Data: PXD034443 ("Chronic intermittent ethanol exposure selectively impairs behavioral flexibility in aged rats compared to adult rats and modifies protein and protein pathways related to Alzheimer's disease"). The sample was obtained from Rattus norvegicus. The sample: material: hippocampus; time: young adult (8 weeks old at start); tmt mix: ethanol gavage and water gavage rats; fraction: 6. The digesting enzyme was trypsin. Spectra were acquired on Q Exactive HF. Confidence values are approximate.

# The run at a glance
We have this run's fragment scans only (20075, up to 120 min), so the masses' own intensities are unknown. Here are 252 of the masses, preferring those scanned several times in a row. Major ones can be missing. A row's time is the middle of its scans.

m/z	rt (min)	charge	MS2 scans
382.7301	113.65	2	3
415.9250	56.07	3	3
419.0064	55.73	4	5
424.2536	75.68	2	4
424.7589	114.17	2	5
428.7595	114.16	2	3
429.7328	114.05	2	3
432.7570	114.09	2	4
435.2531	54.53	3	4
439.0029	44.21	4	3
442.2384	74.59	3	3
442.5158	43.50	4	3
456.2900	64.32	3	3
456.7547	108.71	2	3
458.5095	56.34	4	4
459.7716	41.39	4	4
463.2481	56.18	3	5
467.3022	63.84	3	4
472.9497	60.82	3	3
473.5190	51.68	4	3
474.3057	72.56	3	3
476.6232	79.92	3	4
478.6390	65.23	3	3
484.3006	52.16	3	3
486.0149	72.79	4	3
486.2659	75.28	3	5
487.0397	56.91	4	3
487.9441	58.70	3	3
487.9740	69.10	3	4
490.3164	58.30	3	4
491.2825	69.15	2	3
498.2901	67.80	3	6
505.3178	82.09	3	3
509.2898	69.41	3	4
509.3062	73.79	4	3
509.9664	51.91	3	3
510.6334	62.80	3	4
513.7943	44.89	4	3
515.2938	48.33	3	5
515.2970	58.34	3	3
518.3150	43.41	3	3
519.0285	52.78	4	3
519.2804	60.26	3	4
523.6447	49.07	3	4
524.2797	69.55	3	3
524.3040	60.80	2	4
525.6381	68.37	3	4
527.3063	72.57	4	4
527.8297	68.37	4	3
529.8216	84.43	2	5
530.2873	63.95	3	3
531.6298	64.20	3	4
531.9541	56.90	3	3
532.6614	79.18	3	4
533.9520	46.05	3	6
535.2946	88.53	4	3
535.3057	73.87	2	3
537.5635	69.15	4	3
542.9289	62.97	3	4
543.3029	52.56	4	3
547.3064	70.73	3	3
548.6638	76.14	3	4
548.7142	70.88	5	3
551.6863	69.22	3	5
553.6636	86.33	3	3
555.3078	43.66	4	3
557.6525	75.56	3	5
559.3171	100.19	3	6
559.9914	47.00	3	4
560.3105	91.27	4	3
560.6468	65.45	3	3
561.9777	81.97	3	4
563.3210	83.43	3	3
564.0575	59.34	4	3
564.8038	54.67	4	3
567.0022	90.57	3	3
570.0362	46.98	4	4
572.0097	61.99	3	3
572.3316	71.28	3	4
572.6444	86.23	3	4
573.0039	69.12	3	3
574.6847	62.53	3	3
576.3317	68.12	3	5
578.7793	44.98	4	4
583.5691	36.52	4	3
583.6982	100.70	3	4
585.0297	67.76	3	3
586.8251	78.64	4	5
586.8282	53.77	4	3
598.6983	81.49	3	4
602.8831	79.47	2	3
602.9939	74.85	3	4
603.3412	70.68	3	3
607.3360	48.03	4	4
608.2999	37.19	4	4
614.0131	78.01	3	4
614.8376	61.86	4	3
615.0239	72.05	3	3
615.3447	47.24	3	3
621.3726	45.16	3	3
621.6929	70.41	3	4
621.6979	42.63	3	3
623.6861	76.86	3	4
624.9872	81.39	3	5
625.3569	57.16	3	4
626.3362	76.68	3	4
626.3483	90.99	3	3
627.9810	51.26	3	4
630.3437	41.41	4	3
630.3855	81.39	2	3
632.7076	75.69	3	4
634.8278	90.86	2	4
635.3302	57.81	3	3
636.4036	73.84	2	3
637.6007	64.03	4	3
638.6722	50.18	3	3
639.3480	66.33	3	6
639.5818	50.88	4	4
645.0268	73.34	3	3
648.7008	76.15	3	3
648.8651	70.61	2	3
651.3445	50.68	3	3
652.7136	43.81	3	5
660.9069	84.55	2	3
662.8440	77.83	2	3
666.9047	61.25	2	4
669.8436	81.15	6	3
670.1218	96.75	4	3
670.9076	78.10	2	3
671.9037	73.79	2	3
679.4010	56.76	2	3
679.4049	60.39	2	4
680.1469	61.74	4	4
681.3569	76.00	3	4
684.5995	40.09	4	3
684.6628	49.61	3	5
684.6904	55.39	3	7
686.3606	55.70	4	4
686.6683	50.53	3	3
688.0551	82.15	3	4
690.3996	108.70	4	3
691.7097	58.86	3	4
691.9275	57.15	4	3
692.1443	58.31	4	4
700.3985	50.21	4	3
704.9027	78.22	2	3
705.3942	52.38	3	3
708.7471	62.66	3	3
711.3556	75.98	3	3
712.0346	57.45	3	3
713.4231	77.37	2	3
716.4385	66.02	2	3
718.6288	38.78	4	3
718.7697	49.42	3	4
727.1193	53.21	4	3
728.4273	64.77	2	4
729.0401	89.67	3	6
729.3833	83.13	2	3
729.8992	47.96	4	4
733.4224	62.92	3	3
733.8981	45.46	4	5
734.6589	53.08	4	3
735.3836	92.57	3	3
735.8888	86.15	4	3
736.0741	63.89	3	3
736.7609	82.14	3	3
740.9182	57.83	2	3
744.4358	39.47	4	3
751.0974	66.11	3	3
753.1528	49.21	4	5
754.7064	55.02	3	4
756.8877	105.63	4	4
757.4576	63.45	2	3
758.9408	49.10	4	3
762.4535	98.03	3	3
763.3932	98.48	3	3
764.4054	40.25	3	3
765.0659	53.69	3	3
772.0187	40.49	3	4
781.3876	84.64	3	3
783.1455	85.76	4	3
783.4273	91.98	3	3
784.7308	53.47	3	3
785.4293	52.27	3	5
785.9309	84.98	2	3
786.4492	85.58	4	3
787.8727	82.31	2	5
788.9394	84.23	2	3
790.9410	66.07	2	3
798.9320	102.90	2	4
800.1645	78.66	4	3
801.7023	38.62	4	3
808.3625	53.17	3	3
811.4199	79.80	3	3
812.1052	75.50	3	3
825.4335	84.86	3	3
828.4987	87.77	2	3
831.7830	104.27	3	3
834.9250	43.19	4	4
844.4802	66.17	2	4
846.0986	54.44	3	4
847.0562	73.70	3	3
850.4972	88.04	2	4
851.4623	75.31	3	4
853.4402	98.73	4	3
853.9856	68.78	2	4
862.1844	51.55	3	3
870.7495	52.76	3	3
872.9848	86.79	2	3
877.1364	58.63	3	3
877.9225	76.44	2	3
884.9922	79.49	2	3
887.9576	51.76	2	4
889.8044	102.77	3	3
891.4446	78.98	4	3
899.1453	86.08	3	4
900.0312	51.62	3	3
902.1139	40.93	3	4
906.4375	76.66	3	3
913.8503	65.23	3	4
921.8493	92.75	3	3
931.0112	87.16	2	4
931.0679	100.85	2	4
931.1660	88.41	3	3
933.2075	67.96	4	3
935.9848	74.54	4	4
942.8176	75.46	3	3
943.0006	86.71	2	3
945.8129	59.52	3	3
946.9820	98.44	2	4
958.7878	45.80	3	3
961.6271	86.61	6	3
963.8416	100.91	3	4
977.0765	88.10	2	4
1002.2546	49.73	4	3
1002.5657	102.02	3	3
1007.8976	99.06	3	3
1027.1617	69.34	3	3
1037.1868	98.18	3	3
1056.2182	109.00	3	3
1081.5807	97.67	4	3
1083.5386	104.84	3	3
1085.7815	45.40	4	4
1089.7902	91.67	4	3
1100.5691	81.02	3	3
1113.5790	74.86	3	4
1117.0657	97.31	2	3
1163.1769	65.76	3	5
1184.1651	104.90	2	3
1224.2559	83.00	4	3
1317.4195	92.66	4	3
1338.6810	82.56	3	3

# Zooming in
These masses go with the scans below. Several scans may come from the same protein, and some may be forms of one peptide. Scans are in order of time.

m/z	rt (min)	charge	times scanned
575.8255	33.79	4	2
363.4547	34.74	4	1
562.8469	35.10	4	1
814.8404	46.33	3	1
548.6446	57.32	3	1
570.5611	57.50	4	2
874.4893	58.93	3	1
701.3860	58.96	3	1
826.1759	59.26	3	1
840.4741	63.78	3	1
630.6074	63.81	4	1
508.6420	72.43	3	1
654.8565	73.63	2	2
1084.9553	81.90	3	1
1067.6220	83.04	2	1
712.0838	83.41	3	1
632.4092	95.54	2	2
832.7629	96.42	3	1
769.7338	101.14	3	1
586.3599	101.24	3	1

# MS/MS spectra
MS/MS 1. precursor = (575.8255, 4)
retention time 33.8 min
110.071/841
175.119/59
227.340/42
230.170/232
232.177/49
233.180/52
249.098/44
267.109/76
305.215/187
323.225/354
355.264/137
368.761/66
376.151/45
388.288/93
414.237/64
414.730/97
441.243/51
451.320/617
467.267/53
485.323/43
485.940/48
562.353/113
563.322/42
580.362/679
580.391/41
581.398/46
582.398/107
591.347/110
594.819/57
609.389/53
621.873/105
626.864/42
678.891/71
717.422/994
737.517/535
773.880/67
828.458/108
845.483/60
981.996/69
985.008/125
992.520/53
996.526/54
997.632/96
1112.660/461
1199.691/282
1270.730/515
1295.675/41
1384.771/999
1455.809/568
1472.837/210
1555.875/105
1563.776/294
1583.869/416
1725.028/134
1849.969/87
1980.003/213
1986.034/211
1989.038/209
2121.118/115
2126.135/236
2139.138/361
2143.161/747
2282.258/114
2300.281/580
Fragment assignments: 451.320 [y1 +K[TMTpro]] | 580.362 [y2 +E] | 717.422 [y3 +H] | 845.483 [y4 +Q] | 594.819 [y8 2+] | 1563.776 [y11 +PYD] | 737.517 [b1 +[TMTpro]-K[TMTpro]] | 997.632 [b3 +PY] | 1112.660 [b4 +D] | 1199.691 [b5 +S] | 1270.730 [b6 +A] | 1384.771 [b7 +N] | 1455.809 [b8 +A] | 1583.869 [b9 +Q] | 1849.969 [b11 +HE] | 562.353 [y2-H2O] | 828.458 [y4-NH3] | 414.237 [y4-H2O 2+] | 414.730 [y4-NH3 2+] | 773.880 [y11-NH3 2+] | 591.347 [b5-H2O 2+] | 626.864 [b6-H2O 2+] | 1555.875 [a9] | 2300.281 [p] | 249.098 [HE-H2O internal] | 267.109 [HE internal] | 376.151 [PYD internal] | 110.071 [immonium H] | 305.215 [intact tag]
Suggested sequence: [TMTpro]-K[TMTpro]PYDSANAQHEK[TMTpro]
Confidence: very high

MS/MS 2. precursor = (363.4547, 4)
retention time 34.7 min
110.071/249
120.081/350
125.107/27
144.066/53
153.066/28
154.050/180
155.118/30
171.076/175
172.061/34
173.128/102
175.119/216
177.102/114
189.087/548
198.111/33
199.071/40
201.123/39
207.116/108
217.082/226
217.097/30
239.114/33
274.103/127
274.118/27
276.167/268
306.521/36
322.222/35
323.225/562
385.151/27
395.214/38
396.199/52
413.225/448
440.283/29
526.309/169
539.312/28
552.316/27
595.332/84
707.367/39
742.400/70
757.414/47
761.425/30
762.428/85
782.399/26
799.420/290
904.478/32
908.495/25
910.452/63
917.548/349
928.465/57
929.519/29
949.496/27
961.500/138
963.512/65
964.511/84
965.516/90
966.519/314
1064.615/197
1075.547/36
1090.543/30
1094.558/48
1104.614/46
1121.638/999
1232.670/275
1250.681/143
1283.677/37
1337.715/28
Fragment assignments: 175.119 [y1 +R] | 276.167 [y2 +T] | 413.225 [y3 +H] | 207.116 [y3 2+] | 526.309 [y4 +I] | 395.214 [y3-H2O] | 396.199 [y3-NH3] | 198.111 [y3-H2O 2+] | 595.332 [y5-H2O] | 742.400 [y6-H2O] | 799.420 [y7-H2O] | 928.465 [y8-H2O] | 274.103 [SEG internal] | 110.071 [immonium H] | 120.081 [immonium F]
Suggested sequence: [TMTpro]-LSEGFSIHTR
Confidence: high

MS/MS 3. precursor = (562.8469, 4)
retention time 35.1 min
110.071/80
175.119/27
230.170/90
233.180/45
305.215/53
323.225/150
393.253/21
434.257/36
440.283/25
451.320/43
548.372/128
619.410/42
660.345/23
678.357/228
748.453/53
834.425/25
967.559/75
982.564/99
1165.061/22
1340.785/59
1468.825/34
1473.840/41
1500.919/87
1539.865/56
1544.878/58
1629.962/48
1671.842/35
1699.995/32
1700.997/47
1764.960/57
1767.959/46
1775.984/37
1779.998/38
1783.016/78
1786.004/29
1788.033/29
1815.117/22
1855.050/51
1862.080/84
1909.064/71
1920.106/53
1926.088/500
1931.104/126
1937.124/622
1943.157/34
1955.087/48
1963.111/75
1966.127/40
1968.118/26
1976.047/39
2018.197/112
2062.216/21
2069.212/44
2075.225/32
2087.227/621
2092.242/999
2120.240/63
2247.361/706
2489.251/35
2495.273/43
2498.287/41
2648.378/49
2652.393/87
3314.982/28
Fragment assignments: 451.320 [y1 +K[TMTpro]] | 548.372 [y2 +P] | 619.410 [y3 +A] | 748.453 [y4 +E] | 1815.117 [y8] | 434.257 [b1 +[TMTpro]-E] | 1500.919 [b5] | 1629.962 [b6 +E] | 1700.997 [b7 +A] | 305.215 [intact tag]
Suggested sequence: [TMTpro]-ESK[TMTpro]K[TMTpro]DEAPK[TMTpro]
Confidence: high

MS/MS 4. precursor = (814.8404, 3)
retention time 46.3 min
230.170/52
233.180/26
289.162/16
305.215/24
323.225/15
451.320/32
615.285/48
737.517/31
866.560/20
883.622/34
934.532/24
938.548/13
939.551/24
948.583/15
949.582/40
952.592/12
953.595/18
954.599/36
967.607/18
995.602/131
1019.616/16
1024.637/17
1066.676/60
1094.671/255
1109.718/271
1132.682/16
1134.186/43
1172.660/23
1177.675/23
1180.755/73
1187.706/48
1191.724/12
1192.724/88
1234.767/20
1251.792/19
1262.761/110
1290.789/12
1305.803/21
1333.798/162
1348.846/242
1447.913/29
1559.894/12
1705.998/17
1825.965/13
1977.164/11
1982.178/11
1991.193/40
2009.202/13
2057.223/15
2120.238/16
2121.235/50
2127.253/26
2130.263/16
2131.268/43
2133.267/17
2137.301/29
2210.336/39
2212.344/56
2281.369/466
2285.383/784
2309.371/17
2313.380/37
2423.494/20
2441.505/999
Fragment assignments: 451.320 [y1 +K[TMTpro]] | 883.622 [y2 +K[TMTpro]] | 1109.718 [y4 +PE] | 1180.755 [y5 +A] | 1251.792 [y6 +A] | 1348.846 [y7 +P] | 1447.913 [y8 +V] | 1705.998 [y10 +EE] | 737.517 [b1 +[TMTpro]-K[TMTpro]] | 866.560 [b2 +E] | 995.602 [b3 +E] | 1094.671 [b4 +V] | 1191.724 [b5 +P] | 1262.761 [b6 +A] | 1333.798 [b7 +A] | 1559.894 [b9 +PE] | 1234.767 [y6-NH3] | 967.607 [a3] | 1066.676 [a4] | 1305.803 [a7] | 305.215 [intact tag]
Suggested sequence: [TMTpro]-K[TMTpro]EEVPAAPEK[TMTpro]K[TMTpro]
Confidence: very high

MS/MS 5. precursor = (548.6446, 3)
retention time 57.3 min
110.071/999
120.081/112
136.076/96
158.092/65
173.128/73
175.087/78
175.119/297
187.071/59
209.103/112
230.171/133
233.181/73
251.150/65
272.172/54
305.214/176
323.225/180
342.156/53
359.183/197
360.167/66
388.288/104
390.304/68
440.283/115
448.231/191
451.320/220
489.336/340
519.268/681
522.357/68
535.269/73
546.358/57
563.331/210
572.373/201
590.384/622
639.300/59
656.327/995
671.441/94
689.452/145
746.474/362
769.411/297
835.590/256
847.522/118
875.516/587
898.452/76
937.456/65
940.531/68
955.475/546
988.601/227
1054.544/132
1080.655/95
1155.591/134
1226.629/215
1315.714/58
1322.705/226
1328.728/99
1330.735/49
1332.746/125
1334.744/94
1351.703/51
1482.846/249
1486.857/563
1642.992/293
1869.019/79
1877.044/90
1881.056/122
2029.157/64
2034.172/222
Fragment assignments: 175.119 [y1 +R] | 448.231 [y3 +AW[Oxidation]] | 519.268 [y4 +A] | 656.327 [y5 +H] | 769.411 [y6 +L] | 898.452 [y7 +E] | 955.475 [y8 +G] | 1054.544 [y9 +V] | 1155.591 [y10 +T] | 1226.629 [y11 +A] | 489.336 [b2 +[TMTpro]-LA] | 590.384 [b3 +T] | 689.452 [b4 +V] | 746.474 [b5 +G] | 875.516 [b6 +E] | 988.601 [b7 +L] | 563.331 [b8 2+ +H] | 158.092 [y1-NH3] | 359.183 [y2-H2O] | 360.167 [y2-NH3] | 639.300 [y5-NH3] | 937.456 [y8-H2O] | 572.373 [b3-H2O] | 671.441 [b4-H2O] | 390.304 [a1] | 847.522 [a6] | 187.071 [GE internal] | 209.103 [HA internal] | 251.150 [LH internal] | 110.071 [immonium H] | 305.214 [intact tag]
Suggested sequence: [TMTpro]-LATVGELHAAW[Oxidation]R
Confidence: moderate

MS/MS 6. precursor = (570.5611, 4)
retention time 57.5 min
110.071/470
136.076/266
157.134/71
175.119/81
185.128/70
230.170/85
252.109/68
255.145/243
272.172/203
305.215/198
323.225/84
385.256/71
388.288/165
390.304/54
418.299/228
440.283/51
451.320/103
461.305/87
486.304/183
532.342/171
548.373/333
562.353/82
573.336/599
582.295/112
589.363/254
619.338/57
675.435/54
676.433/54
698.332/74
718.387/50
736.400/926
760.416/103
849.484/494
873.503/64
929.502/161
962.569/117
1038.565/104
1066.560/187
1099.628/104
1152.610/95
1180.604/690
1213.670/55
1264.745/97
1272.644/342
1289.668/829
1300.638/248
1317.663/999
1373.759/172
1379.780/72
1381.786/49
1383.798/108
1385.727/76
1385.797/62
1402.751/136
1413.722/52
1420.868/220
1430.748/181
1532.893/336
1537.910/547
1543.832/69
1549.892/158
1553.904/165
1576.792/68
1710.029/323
Fragment assignments: 175.119 [y1 +R] | 272.172 [y2 +P] | 385.256 [y3 +I] | 486.304 [y4 +T] | 573.336 [y5 +S] | 736.400 [y6 +Y] | 849.484 [y7 +L] | 962.569 [y8 +L] | 1099.628 [y9 +H] | 1213.670 [y10 +N] | 418.299 [b1 +[TMTpro]-L] | 532.342 [b2 +N] | 589.363 [b3 +G] | 929.502 [b6 +PQD] | 1066.560 [b7 +H] | 1180.604 [b8 +N] | 1317.663 [b9 +H] | 1430.748 [b10 +L] | 1543.832 [b11 +L] | 255.145 [y2-NH3] | 718.387 [y6-H2O] | 1576.792 [y13-NH3] | 582.295 [b8-NH3 2+] | 1300.638 [b9-NH3] | 1413.722 [b10-NH3] | 390.304 [a1] | 1038.565 [a7] | 1152.610 [a8] | 1289.668 [a9] | 1402.751 [a10] | 760.416 [p 3+] | 252.109 [HN internal] | 110.071 [immonium H] | 136.076 [immonium Y] | 305.215 [intact tag]
Suggested sequence: [TMTpro]-LNGPQDHNHLLYSTIPR
Confidence: very high

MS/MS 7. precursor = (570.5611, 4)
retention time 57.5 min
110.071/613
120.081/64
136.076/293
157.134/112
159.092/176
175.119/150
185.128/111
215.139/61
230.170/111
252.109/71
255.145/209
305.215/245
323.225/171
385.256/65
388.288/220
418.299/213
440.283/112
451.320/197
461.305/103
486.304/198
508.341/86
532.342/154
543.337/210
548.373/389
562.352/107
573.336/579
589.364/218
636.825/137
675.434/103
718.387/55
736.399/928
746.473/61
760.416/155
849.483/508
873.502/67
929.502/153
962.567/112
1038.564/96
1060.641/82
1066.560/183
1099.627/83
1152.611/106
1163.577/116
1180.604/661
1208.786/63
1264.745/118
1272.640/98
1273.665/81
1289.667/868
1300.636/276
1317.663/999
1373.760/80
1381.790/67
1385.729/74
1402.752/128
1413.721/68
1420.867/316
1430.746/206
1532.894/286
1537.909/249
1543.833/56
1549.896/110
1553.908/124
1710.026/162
Same precursor as scan 6 and at about the same time. The peaks in common include that scan's y1, y3, y4, y5, y6, y7, y8 and y9.
Fragment assignments: 175.119 [y1 +R] | 385.256 [y3 +IP] | 486.304 [y4 +T] | 573.336 [y5 +S] | 736.399 [y6 +Y] | 849.483 [y7 +L] | 962.567 [y8 +L] | 1099.627 [y9 +H] | 418.299 [b1 +[TMTpro]-L] | 532.342 [b2 +N] | 589.364 [b3 +G] | 929.502 [b6 +PQD] | 1066.560 [b7 +H] | 1180.604 [b8 +N] | 1317.663 [b9 +H] | 1430.746 [b10 +L] | 1543.833 [b11 +L] | 255.145 [y2-NH3] | 718.387 [y6-H2O] | 1163.577 [b8-NH3] | 1300.636 [b9-NH3] | 1413.721 [b10-NH3] | 1038.564 [a7] | 1152.611 [a8] | 1289.667 [a9] | 1402.752 [a10] | 760.416 [p 3+] | 215.139 [TI internal] | 252.109 [HN internal] | 110.071 [immonium H] | 136.076 [immonium Y] | 305.215 [intact tag]
Suggested sequence: [TMTpro]-LNGPQDHNHLLYSTIPR
Confidence: very high

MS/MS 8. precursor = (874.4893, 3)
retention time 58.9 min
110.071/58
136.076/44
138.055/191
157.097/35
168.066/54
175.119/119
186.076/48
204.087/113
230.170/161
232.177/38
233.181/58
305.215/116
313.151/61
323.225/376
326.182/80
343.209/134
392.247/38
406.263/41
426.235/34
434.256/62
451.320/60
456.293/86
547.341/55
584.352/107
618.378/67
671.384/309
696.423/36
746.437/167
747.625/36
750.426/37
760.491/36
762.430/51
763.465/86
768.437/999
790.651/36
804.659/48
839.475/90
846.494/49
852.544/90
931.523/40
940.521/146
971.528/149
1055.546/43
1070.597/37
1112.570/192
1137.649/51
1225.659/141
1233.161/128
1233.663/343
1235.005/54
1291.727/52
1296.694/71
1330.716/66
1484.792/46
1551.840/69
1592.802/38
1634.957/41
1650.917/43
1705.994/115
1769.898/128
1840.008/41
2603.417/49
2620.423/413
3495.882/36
Fragment assignments: 175.119 [y1 +R] | 971.528 [y10] | 1070.597 [y11 +V] | 1233.663 [y12 +Y] | 1330.716 [y13 +P] | 1484.792 [y15 +PG] | 1769.898 [y19] | 852.544 [b2 +[TMTpro]-K[TMTpro]N[Deamidated]] | 1137.649 [b6] | 1291.727 [b8 +PG] | 1551.840 [b10 +PY] | 1650.917 [b11 +V] | 768.437 [y8-H2O] | 136.076 [immonium Y] | 305.215 [intact tag]
Suggested sequence: [TMTpro]-K[TMTpro]N[Deamidated]GNGGPGPYVGQAGTATLPR
Confidence: high

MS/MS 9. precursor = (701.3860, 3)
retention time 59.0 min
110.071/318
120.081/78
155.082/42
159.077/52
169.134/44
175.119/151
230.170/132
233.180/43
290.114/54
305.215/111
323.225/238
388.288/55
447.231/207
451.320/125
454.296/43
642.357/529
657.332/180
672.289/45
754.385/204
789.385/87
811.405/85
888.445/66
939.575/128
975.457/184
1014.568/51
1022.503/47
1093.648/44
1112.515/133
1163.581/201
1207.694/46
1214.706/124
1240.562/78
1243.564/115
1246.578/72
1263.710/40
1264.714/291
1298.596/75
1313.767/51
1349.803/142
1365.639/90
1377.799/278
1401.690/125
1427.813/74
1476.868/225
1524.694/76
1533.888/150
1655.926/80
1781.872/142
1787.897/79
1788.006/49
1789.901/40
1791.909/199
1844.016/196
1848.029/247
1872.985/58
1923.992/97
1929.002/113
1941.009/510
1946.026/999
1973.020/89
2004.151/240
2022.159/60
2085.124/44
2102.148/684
Fragment assignments: 175.119 [y1 +R] | 447.231 [y4 +NAS] | 789.385 [y7 +NLN[Deamidated]] | 1163.581 [y10 +FQV] | 1365.639 [y12 +SD] | 939.575 [b3 +[TMTpro]-K[TMTpro]SD] | 1214.706 [b5 +FQ] | 1313.767 [b6 +V] | 1427.813 [b7 +N] | 1655.926 [b9 +LN[Deamidated]] | 657.332 [y6-H2O] | 2102.148 [p] | 120.081 [immonium F] | 305.215 [intact tag]
Suggested sequence: [TMTpro]-K[TMTpro]SDFQVNLN[Deamidated]NASR
Confidence: high
Competing matches: [TMTpro]-K[TMTpro]SDFQVN[Deamidated]LNNASR [very low]
Too few site-determining ions to place the modification firmly.

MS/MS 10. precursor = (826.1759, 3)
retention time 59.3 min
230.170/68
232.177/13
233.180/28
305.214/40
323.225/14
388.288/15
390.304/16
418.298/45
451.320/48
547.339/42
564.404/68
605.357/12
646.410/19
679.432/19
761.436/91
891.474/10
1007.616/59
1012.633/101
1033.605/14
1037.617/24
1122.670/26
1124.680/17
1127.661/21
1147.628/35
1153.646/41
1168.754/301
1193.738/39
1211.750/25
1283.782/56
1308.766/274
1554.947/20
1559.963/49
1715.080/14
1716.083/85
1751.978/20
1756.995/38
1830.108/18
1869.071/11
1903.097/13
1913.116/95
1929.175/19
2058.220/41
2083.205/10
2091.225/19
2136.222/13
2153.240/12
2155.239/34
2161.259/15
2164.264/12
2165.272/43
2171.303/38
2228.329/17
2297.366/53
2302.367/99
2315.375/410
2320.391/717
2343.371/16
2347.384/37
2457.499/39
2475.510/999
Fragment assignments: 451.320 [y1 +K[TMTpro]] | 564.404 [y2 +I] | 679.432 [y3 +D] | 1168.754 [y5 +GK[TMTpro]] | 1283.782 [y6 +N[Deamidated]] | 1716.083 [y7 +K[TMTpro]] | 418.298 [b1 +[TMTpro]-I] | 547.339 [b2 +E] | 646.410 [b3 +V] | 761.436 [b4 +D] | 1193.738 [b5 +K[TMTpro]] | 1308.766 [b6 +N[Deamidated]] | 1913.116 [b9 +GK[TMTpro]D] | 390.304 [a1] | 605.357 [K[TMTpro]N[Deamidated]G internal] | 305.214 [intact tag]
Suggested sequence: [TMTpro]-IEVDK[TMTpro]N[Deamidated]GK[TMTpro]DIK[TMTpro]
Confidence: very high

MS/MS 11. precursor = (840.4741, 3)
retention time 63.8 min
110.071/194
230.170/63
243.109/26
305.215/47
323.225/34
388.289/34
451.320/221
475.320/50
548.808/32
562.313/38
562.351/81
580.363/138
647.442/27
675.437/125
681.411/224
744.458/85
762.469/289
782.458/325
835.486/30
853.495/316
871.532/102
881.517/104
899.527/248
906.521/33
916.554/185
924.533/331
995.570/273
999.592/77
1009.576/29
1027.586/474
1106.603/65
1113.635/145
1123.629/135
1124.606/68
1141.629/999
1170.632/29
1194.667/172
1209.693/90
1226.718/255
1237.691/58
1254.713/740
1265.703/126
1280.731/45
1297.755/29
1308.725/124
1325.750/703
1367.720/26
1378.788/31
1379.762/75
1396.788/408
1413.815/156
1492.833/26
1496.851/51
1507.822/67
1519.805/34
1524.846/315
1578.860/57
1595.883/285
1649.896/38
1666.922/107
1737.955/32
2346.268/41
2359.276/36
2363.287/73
Fragment assignments: 451.320 [y1 +K[TMTpro]] | 580.363 [y2 +E] | 681.411 [y3 +T] | 782.458 [y4 +T] | 853.495 [y5 +A] | 924.533 [y6 +A] | 995.570 [y7 +A] | 1123.629 [y8 +Q] | 562.313 [y8 2+] | 1194.667 [y9 +A] | 1265.703 [y10 +A] | 1378.788 [y11 +L] | 1492.833 [y12 +N] | 475.320 [b2 +[TMTpro]-GI] | 562.351 [b3 +S] | 675.437 [b4 +L] | 762.469 [b5 +S] | 899.527 [b6 +H] | 1027.586 [b7 +Q] | 1141.629 [b8 +N] | 1254.713 [b9 +L] | 1325.750 [b10 +A] | 1396.788 [b11 +A] | 1524.846 [b12 +Q] | 1595.883 [b13 +A] | 1666.922 [b14 +A] | 1737.955 [b15 +A] | 835.486 [y5-H2O] | 906.521 [y6-H2O] | 1106.603 [y8-NH3] | 744.458 [b5-H2O] | 881.517 [b6-H2O] | 1009.576 [b7-H2O] | 1124.606 [b8-NH3] | 1237.691 [b9-NH3] | 1308.725 [b10-NH3] | 1379.762 [b11-NH3] | 1507.822 [b12-NH3] | 1578.860 [b13-NH3] | 1649.896 [b14-NH3] | 647.442 [a4] | 871.532 [a6] | 999.592 [a7] | 1113.635 [a8] | 1226.718 [a9] | 1297.755 [a10] | 1496.851 [a12] | 243.109 [QN internal] | 110.071 [immonium H] | 305.215 [intact tag]
Suggested sequence: [TMTpro]-GISLSHQNLAAQAAATTEK[TMTpro]
Confidence: very high

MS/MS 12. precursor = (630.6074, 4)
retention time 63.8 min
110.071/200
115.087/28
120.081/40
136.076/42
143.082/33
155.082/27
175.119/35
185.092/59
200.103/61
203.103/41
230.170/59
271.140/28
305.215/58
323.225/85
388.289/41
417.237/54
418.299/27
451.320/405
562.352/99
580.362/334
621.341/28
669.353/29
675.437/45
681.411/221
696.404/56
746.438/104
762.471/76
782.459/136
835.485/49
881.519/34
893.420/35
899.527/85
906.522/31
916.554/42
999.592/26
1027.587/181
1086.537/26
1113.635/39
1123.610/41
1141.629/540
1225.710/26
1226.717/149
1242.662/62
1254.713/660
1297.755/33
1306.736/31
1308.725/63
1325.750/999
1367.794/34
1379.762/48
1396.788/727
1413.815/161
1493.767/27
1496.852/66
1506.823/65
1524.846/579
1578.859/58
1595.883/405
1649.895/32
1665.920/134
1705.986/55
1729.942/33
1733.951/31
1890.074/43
Same neutral mass as scan 11, in a different charge state and at about the same time. The peaks in common include scan 11's b10, b11, b12, b13, y1, y2, y3 and y4.
Fragment assignments: 451.320 [y1 +K[TMTpro]] | 580.362 [y2 +E] | 681.411 [y3 +T] | 782.459 [y4 +T] | 562.352 [b3 +[TMTpro]-GIS] | 675.437 [b4 +L] | 762.471 [b5 +S] | 899.527 [b6 +H] | 1027.587 [b7 +Q] | 1141.629 [b8 +N] | 1254.713 [b9 +L] | 1325.750 [b10 +A] | 1396.788 [b11 +A] | 1524.846 [b12 +Q] | 1595.883 [b13 +A] | 835.485 [y5-H2O] | 906.522 [y6-H2O] | 881.519 [b6-H2O] | 1308.725 [b10-NH3] | 1379.762 [b11-NH3] | 1506.823 [b12-H2O] | 1578.859 [b13-NH3] | 1649.895 [b14-NH3] | 999.592 [a7] | 1113.635 [a8] | 1226.717 [a9] | 1297.755 [a10] | 1496.852 [a12] | 115.087 [AA-CO internal] | 143.082 [AA internal] | 185.092 [TT-H2O internal] | 200.103 [AQ internal] | 203.103 [TT internal] | 271.140 [AAQ internal] | 110.071 [immonium H] | 305.215 [intact tag]
Suggested sequence: [TMTpro]-GISLSHQNLAAQAAATTEK[TMTpro]
Confidence: very high

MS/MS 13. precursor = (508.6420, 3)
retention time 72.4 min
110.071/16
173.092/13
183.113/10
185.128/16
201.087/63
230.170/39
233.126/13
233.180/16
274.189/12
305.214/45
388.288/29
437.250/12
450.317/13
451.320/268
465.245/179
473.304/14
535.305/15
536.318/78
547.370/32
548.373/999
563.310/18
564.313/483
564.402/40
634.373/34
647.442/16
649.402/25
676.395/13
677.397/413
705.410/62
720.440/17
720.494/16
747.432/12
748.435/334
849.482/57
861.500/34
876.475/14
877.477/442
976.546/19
Fragment assignments: 451.320 [y1 +K[TMTpro]] | 548.373 [y2 +P] | 647.442 [y3 +V] | 465.245 [b1 +[TMTpro]-C[Carbamidomethyl]] | 564.313 [b2 +V] | 677.397 [b3 +L] | 748.435 [b4 +A] | 877.477 [b5 +E] | 976.546 [b6 +V] | 437.250 [a1] | 536.318 [a2] | 649.402 [a3] | 720.440 [a4] | 849.482 [a5] | 173.092 [AE-CO internal] | 185.128 [LA internal] | 201.087 [AE internal] | 305.214 [intact tag]
Suggested sequence: [TMTpro]-C[Carbamidomethyl]VLAEVPK[TMTpro]
Confidence: very high

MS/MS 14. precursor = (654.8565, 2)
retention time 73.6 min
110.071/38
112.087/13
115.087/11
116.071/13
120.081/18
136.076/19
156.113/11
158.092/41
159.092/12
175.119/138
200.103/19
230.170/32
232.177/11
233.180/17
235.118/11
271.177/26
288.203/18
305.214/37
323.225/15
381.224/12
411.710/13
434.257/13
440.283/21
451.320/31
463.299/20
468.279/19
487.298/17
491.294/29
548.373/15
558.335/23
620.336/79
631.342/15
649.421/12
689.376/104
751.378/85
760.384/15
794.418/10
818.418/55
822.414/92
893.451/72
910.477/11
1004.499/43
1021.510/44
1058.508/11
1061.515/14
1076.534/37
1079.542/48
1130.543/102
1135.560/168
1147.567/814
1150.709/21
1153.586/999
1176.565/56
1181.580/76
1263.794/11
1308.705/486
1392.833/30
Fragment assignments: 175.119 [y1 +R] | 288.203 [y2 +L] | 487.298 [y4 +AQ] | 558.335 [y5 +A] | 689.376 [y6 +M] | 818.418 [y7 +E] | 491.294 [b1 +[TMTpro]-W] | 620.336 [b2 +E] | 751.378 [b3 +M] | 822.414 [b4 +A] | 893.451 [b5 +A] | 1021.510 [b6 +Q] | 158.092 [y1-NH3] | 271.177 [y2-NH3] | 463.299 [a1] | 794.418 [a4] | 1308.705 [p] | 112.087 [immonium R-NH3] | 159.092 [immonium W] | 305.214 [intact tag]
Suggested sequence: [TMTpro]-WEMAAQLR
Confidence: very high

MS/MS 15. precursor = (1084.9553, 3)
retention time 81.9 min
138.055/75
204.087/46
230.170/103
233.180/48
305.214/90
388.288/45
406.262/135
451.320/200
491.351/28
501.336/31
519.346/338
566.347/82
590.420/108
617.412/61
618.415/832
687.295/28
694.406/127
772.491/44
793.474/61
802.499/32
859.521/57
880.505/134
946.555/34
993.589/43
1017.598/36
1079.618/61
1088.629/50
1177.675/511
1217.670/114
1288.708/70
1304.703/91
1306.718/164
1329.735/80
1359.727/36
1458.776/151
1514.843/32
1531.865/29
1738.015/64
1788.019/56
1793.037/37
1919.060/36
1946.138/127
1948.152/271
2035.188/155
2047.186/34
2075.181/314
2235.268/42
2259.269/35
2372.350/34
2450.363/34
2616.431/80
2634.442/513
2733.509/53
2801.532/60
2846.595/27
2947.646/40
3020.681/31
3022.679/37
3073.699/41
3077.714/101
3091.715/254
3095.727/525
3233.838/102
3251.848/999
Fragment assignments: 451.320 [y1 +K[TMTpro]] | 566.347 [y2 +D] | 694.406 [y3 +Q] | 793.474 [y4 +V] | 880.505 [y5 +S] | 993.589 [y6 +L] | 1177.675 [y8 +PS] | 1306.718 [y9 +E] | 406.262 [b1 +[TMTpro]-T] | 519.346 [b2 +L] | 618.415 [b3 +V] | 802.499 [b5 +PS] | 859.521 [b6 +G] | 946.555 [b7 +S] | 1017.598 [b8 +A] | 1088.629 [b9 +A] | 1217.670 [b10 +E] | 1304.703 [b11 +S] | 1514.843 [b13 +PL] | 1288.708 [y9-H2O] | 501.336 [b2-H2O] | 491.351 [a2] | 590.420 [a3] | 772.491 [PLK[TMTpro]E internal] | 305.214 [intact tag]
Suggested sequence: [TMTpro]-TLVPSGSAAESPLK[TMTpro]EPSLSVQDK[TMTpro]
Confidence: very high

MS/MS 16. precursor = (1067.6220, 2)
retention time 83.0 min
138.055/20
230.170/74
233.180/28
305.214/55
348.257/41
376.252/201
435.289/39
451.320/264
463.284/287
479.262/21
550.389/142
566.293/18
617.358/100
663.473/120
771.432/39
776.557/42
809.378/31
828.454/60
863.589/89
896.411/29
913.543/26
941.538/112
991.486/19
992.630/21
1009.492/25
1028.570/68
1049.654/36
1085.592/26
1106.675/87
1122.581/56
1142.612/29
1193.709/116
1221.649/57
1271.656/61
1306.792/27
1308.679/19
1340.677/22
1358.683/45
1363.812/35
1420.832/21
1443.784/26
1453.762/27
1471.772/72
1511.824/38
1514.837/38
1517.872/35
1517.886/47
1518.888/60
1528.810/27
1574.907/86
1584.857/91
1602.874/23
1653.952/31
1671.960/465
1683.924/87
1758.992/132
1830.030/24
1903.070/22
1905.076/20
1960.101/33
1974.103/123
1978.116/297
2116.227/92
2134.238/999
Fragment assignments: 451.320 [y1 +K[TMTpro]] | 550.389 [y2 +V] | 663.473 [y3 +L] | 776.557 [y4 +L] | 863.589 [y5 +S] | 992.630 [y6 +E] | 1049.654 [y7 +G] | 1106.675 [y8 +G] | 1193.709 [y9 +S] | 1306.792 [y10 +L] | 1363.812 [y11 +G] | 1420.832 [y12 +G] | 1517.886 [y13 +P] | 1574.907 [y14 +G] | 1671.960 [y15 +P] | 1758.992 [y16 +S] | 376.252 [b1 +[TMTpro]-A] | 463.284 [b2 +S] | 617.358 [b4 +PG] | 771.432 [b6 +PG] | 828.454 [b7 +G] | 941.538 [b8 +L] | 1028.570 [b9 +S] | 1085.592 [b10 +G] | 1142.612 [b11 +G] | 1271.656 [b12 +E] | 1358.683 [b13 +S] | 1471.772 [b14 +L] | 1584.857 [b15 +L] | 1683.924 [b16 +V] | 1653.952 [y15-H2O] | 1340.677 [b13-H2O] | 1453.762 [b14-H2O] | 348.257 [a1] | 435.289 [a2] | 913.543 [a8] | 1443.784 [a14] | 2134.238 [p] | 479.262 [PGPGGL internal] | 305.214 [intact tag] | 1518.888 [y13 iso1]
Suggested sequence: [TMTpro]-ASPGPGGLSGGESLLVK[TMTpro]
Confidence: very high

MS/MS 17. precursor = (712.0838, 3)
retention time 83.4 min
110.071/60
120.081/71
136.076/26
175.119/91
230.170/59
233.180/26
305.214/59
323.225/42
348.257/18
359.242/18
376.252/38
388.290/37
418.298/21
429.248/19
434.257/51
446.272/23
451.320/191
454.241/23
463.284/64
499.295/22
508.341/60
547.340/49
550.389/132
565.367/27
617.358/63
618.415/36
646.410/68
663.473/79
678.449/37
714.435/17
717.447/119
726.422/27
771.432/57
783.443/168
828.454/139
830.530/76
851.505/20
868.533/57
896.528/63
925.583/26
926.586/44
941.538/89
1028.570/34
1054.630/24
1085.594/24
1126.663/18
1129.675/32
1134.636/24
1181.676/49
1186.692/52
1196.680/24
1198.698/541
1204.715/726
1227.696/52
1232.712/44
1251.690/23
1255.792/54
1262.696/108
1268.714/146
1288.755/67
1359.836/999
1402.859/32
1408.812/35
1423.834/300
The same neutral mass as scan 16, at another charge and at about the same time. Shared peaks include scan 16's b6, b7, b8, b9, b10, y1, y2 and y3.
Fragment assignments: 451.320 [y1 +K[TMTpro]] | 550.389 [y2 +V] | 663.473 [y3 +L] | 376.252 [b1 +[TMTpro]-A] | 463.284 [b2 +S] | 617.358 [b4 +PG] | 771.432 [b6 +PG] | 828.454 [b7 +G] | 941.538 [b8 +L] | 1028.570 [b9 +S] | 1085.594 [b10 +G] | 348.257 [a1] | 305.214 [intact tag]
Suggested sequence: [TMTpro]-ASPGPGGLSGGESLLVK[TMTpro]
Confidence: very high

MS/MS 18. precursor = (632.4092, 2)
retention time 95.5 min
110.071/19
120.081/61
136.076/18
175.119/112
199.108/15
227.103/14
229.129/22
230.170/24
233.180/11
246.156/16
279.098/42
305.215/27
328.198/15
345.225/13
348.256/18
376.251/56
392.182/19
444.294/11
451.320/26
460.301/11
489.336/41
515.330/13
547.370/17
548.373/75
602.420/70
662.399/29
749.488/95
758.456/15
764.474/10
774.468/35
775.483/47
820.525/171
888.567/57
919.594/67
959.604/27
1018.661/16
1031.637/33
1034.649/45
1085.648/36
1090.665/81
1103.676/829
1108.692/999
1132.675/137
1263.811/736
Fragment assignments: 175.119 [y1 +R] | 246.156 [y2 +A] | 345.225 [y3 +V] | 444.294 [y4 +V] | 515.330 [y5 +A] | 662.399 [y6 +F] | 775.483 [y7 +L] | 888.567 [y8 +I] | 376.251 [b1 +[TMTpro]-A] | 489.336 [b2 +I] | 602.420 [b3 +L] | 749.488 [b4 +F] | 820.525 [b5 +A] | 919.594 [b6 +V] | 1018.661 [b7 +V] | 229.129 [y2-NH3] | 328.198 [y3-NH3] | 758.456 [y7-NH3] | 348.256 [a1] | 1263.811 [p] | 120.081 [immonium F] | 305.215 [intact tag]
Suggested sequence: [TMTpro]-AILFAVVAR
Confidence: very high

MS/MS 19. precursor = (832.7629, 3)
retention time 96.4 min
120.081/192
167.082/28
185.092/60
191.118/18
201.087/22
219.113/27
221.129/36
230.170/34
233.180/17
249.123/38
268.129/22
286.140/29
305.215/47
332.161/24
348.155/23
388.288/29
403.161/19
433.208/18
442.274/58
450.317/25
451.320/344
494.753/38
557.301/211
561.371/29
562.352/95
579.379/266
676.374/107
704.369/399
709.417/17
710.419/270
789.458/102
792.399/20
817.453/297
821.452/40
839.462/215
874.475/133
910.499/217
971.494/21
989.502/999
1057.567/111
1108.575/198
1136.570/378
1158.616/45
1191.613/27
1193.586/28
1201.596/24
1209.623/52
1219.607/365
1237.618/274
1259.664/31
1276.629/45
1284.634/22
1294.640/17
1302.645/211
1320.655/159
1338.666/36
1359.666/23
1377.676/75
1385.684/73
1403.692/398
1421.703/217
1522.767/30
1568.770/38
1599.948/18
Fragment assignments: 451.320 [y1 +K[TMTpro]] | 579.379 [y2 +Q] | 710.419 [y3 +M] | 839.462 [y4 +E] | 910.499 [y5 +A] | 1057.567 [y6 +F] | 1158.616 [y7 +T] | 1259.664 [y8 +T] | 442.274 [b1 +[TMTpro]-H] | 557.301 [b2 +D] | 704.369 [b3 +F] | 817.453 [b4 +I] | 874.475 [b5 +G] | 989.502 [b6 +D] | 1136.570 [b7 +F] | 1237.618 [b8 +T] | 1338.666 [b9 +T] | 561.371 [y2-H2O] | 562.352 [y2-NH3] | 821.452 [y4-H2O] | 971.494 [b6-H2O] | 1219.607 [b8-H2O] | 1320.655 [b9-H2O] | 1421.703 [b10-H2O] | 1568.770 [b11-H2O] | 676.374 [a3] | 789.458 [a4] | 1108.575 [a7] | 1209.623 [a8] | 191.118 [FA-CO internal] | 201.087 [AE internal] | 219.113 [FA internal] | 221.129 [FT-CO internal] | 249.123 [FT internal] | 286.140 [IGD internal] | 348.155 [FAE internal] | 433.208 [DFIG internal] | 120.081 [immonium F] | 305.215 [intact tag]
Suggested sequence: [TMTpro]-HDFIGDFTTTFAEMQK[TMTpro]
Confidence: very high

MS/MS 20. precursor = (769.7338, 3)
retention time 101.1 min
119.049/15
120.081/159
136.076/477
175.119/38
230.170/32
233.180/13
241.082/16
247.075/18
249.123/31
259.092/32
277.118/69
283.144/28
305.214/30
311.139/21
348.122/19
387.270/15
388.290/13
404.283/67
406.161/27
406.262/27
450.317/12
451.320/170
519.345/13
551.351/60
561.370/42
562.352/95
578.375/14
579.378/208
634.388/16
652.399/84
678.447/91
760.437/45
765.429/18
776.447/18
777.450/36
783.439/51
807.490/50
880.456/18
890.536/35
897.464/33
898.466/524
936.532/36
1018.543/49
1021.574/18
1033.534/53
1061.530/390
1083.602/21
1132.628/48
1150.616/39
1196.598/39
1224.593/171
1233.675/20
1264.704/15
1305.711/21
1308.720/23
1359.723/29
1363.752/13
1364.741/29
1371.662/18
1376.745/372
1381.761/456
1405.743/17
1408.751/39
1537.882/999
Fragment assignments: 451.320 [y1 +K[TMTpro]] | 579.378 [y2 +Q] | 678.447 [y3 +V] | 807.490 [y4 +E] | 936.532 [y5 +E] | 1083.602 [y6 +F] | 404.283 [b1 +[TMTpro]-V] | 551.351 [b2 +F] | 652.399 [b3 +T] | 783.439 [b4 +M] | 898.466 [b5 +D] | 1061.530 [b6 +Y] | 1224.593 [b7 +Y] | 1371.662 [b8 +F] | 561.370 [y2-H2O] | 562.352 [y2-NH3] | 634.388 [b3-H2O] | 765.429 [b4-H2O] | 880.456 [b5-H2O] | 1033.534 [a6] | 1196.598 [a7] | 241.082 [EE-H2O internal] | 247.075 [MD internal] | 249.123 [FT internal] | 259.092 [EE internal] | 277.118 [FE internal] | 283.144 [YF-CO internal] | 311.139 [YF internal] | 348.122 [TMD internal] | 406.161 [FEE internal] | 120.081 [immonium F] | 136.076 [immonium Y] | 305.214 [intact tag]
Suggested sequence: [TMTpro]-VFTMDYYFEEVQK[TMTpro]
Confidence: very high

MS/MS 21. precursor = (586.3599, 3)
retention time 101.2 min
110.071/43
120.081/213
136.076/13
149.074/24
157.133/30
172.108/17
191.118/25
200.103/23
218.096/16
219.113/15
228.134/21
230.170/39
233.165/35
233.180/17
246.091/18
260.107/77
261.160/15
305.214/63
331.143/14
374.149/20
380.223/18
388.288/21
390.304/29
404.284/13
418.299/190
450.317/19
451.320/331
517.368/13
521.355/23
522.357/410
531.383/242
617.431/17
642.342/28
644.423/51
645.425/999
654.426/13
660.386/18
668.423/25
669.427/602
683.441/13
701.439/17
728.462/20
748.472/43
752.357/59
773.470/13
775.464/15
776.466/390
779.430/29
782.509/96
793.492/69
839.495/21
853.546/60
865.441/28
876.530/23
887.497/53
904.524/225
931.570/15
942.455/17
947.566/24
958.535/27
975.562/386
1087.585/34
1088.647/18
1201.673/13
Fragment assignments: 451.320 [y1 +K[TMTpro]] | 522.357 [y2 +A] | 669.427 [y3 +F] | 782.509 [y4 +I] | 853.546 [y5 +A] | 418.299 [b1 +[TMTpro]-L] | 531.383 [b2 +I] | 645.425 [b3 +N] | 776.466 [b4 +M] | 904.524 [b5 +Q] | 975.562 [b6 +A] | 1088.647 [b7 +I] | 887.497 [b5-NH3] | 958.535 [b6-NH3] | 390.304 [a1] | 617.431 [a3] | 748.472 [a4] | 876.530 [a5] | 947.566 [a6] | 172.108 [QA-CO internal] | 191.118 [FA-CO internal] | 200.103 [QA internal] | 218.096 [NM-CO internal] | 219.113 [FA internal] | 228.134 [IN internal] | 233.165 [IF-CO internal] | 246.091 [NM internal] | 260.107 [MQ internal] | 261.160 [IF internal] | 331.143 [MQA internal] | 374.149 [NMQ internal] | 120.081 [immonium F] | 305.214 [intact tag]
Suggested sequence: [TMTpro]-LINMQAIFAK[TMTpro]
Confidence: very high

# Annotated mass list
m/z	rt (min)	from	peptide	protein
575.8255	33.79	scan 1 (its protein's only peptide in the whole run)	[TMTpro]-K[TMTpro]PYDSANAQHEK[TMTpro]	Elmod2 (rests on one peptide)
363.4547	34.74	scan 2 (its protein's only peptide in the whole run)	[TMTpro]-LSEGFSIHTR	Psmb1 (rests on one peptide)
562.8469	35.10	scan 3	[TMTpro]-ESK[TMTpro]K[TMTpro]DEAPK[TMTpro]	Nefh
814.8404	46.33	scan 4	[TMTpro]-K[TMTpro]EEVPAAPEK[TMTpro]K[TMTpro]	Nefh
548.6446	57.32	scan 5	[TMTpro]-LATVGELHAAW[Oxidation]R (uncertain)	Vcan, if the peptide is right
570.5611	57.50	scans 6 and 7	[TMTpro]-LNGPQDHNHLLYSTIPR	Ctnnd1
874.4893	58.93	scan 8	[TMTpro]-K[TMTpro]N[Deamidated]GNGGPGPYVGQAGTATLPR	Ctnnd1
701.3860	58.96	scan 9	[TMTpro]-K[TMTpro]SDFQVNLN[Deamidated]NASR (site uncertain)	Ctnnd1
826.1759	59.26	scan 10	[TMTpro]-IEVDK[TMTpro]N[Deamidated]GK[TMTpro]DIK[TMTpro]	Vcan
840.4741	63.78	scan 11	[TMTpro]-GISLSHQNLAAQAAATTEK[TMTpro]	Cracdl
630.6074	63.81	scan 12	[TMTpro]-GISLSHQNLAAQAAATTEK[TMTpro]	Cracdl
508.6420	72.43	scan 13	[TMTpro]-C[Carbamidomethyl]VLAEVPK[TMTpro]	Cpne7
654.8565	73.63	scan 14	[TMTpro]-WEMAAQLR	Nefh
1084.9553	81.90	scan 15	[TMTpro]-TLVPSGSAAESPLK[TMTpro]EPSLSVQDK[TMTpro]	Cracdl
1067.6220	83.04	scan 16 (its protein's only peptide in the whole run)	[TMTpro]-ASPGPGGLSGGESLLVK[TMTpro]	Strn4 (rests on one peptide)
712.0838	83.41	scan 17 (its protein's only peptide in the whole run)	[TMTpro]-ASPGPGGLSGGESLLVK[TMTpro]	Strn4 (rests on one peptide)
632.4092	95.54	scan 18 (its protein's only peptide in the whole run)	[TMTpro]-AILFAVVAR	Vamp7 (rests on one peptide)
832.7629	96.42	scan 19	[TMTpro]-HDFIGDFTTTFAEMQK[TMTpro]	Cpne7
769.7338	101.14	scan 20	[TMTpro]-VFTMDYYFEEVQK[TMTpro]	Cpne7
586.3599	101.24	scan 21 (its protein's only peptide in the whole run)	[TMTpro]-LINMQAIFAK[TMTpro]	Dhps (rests on one peptide)

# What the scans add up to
- Scans 3, 4 and 14: 3 peptides of Neurofilament heavy polypeptide (Nefh, P16884). These scans cover residues 372-379, 909-917 and 993-1003 of its 1072 residues.
- Scans 6, 7, 8 and 9: 3 peptides of Catenin delta 1 (Ctnnd1, A0ABK0LIE1). These scans cover residues 85-101, 184-204 and 846-858 of its 967 residues.
- Scans 11, 12 and 15: 2 peptides of CRACD like (Cracdl, A0A8I6AQQ3). These scans cover residues 708-730 and 1105-1123 of its 1160 residues.
- Scans 13, 19 and 20: 3 peptides of Copine-7 (Cpne7, H1UBN0). These scans cover residues 74-86, 237-252 and 520-527 of its 556 residues.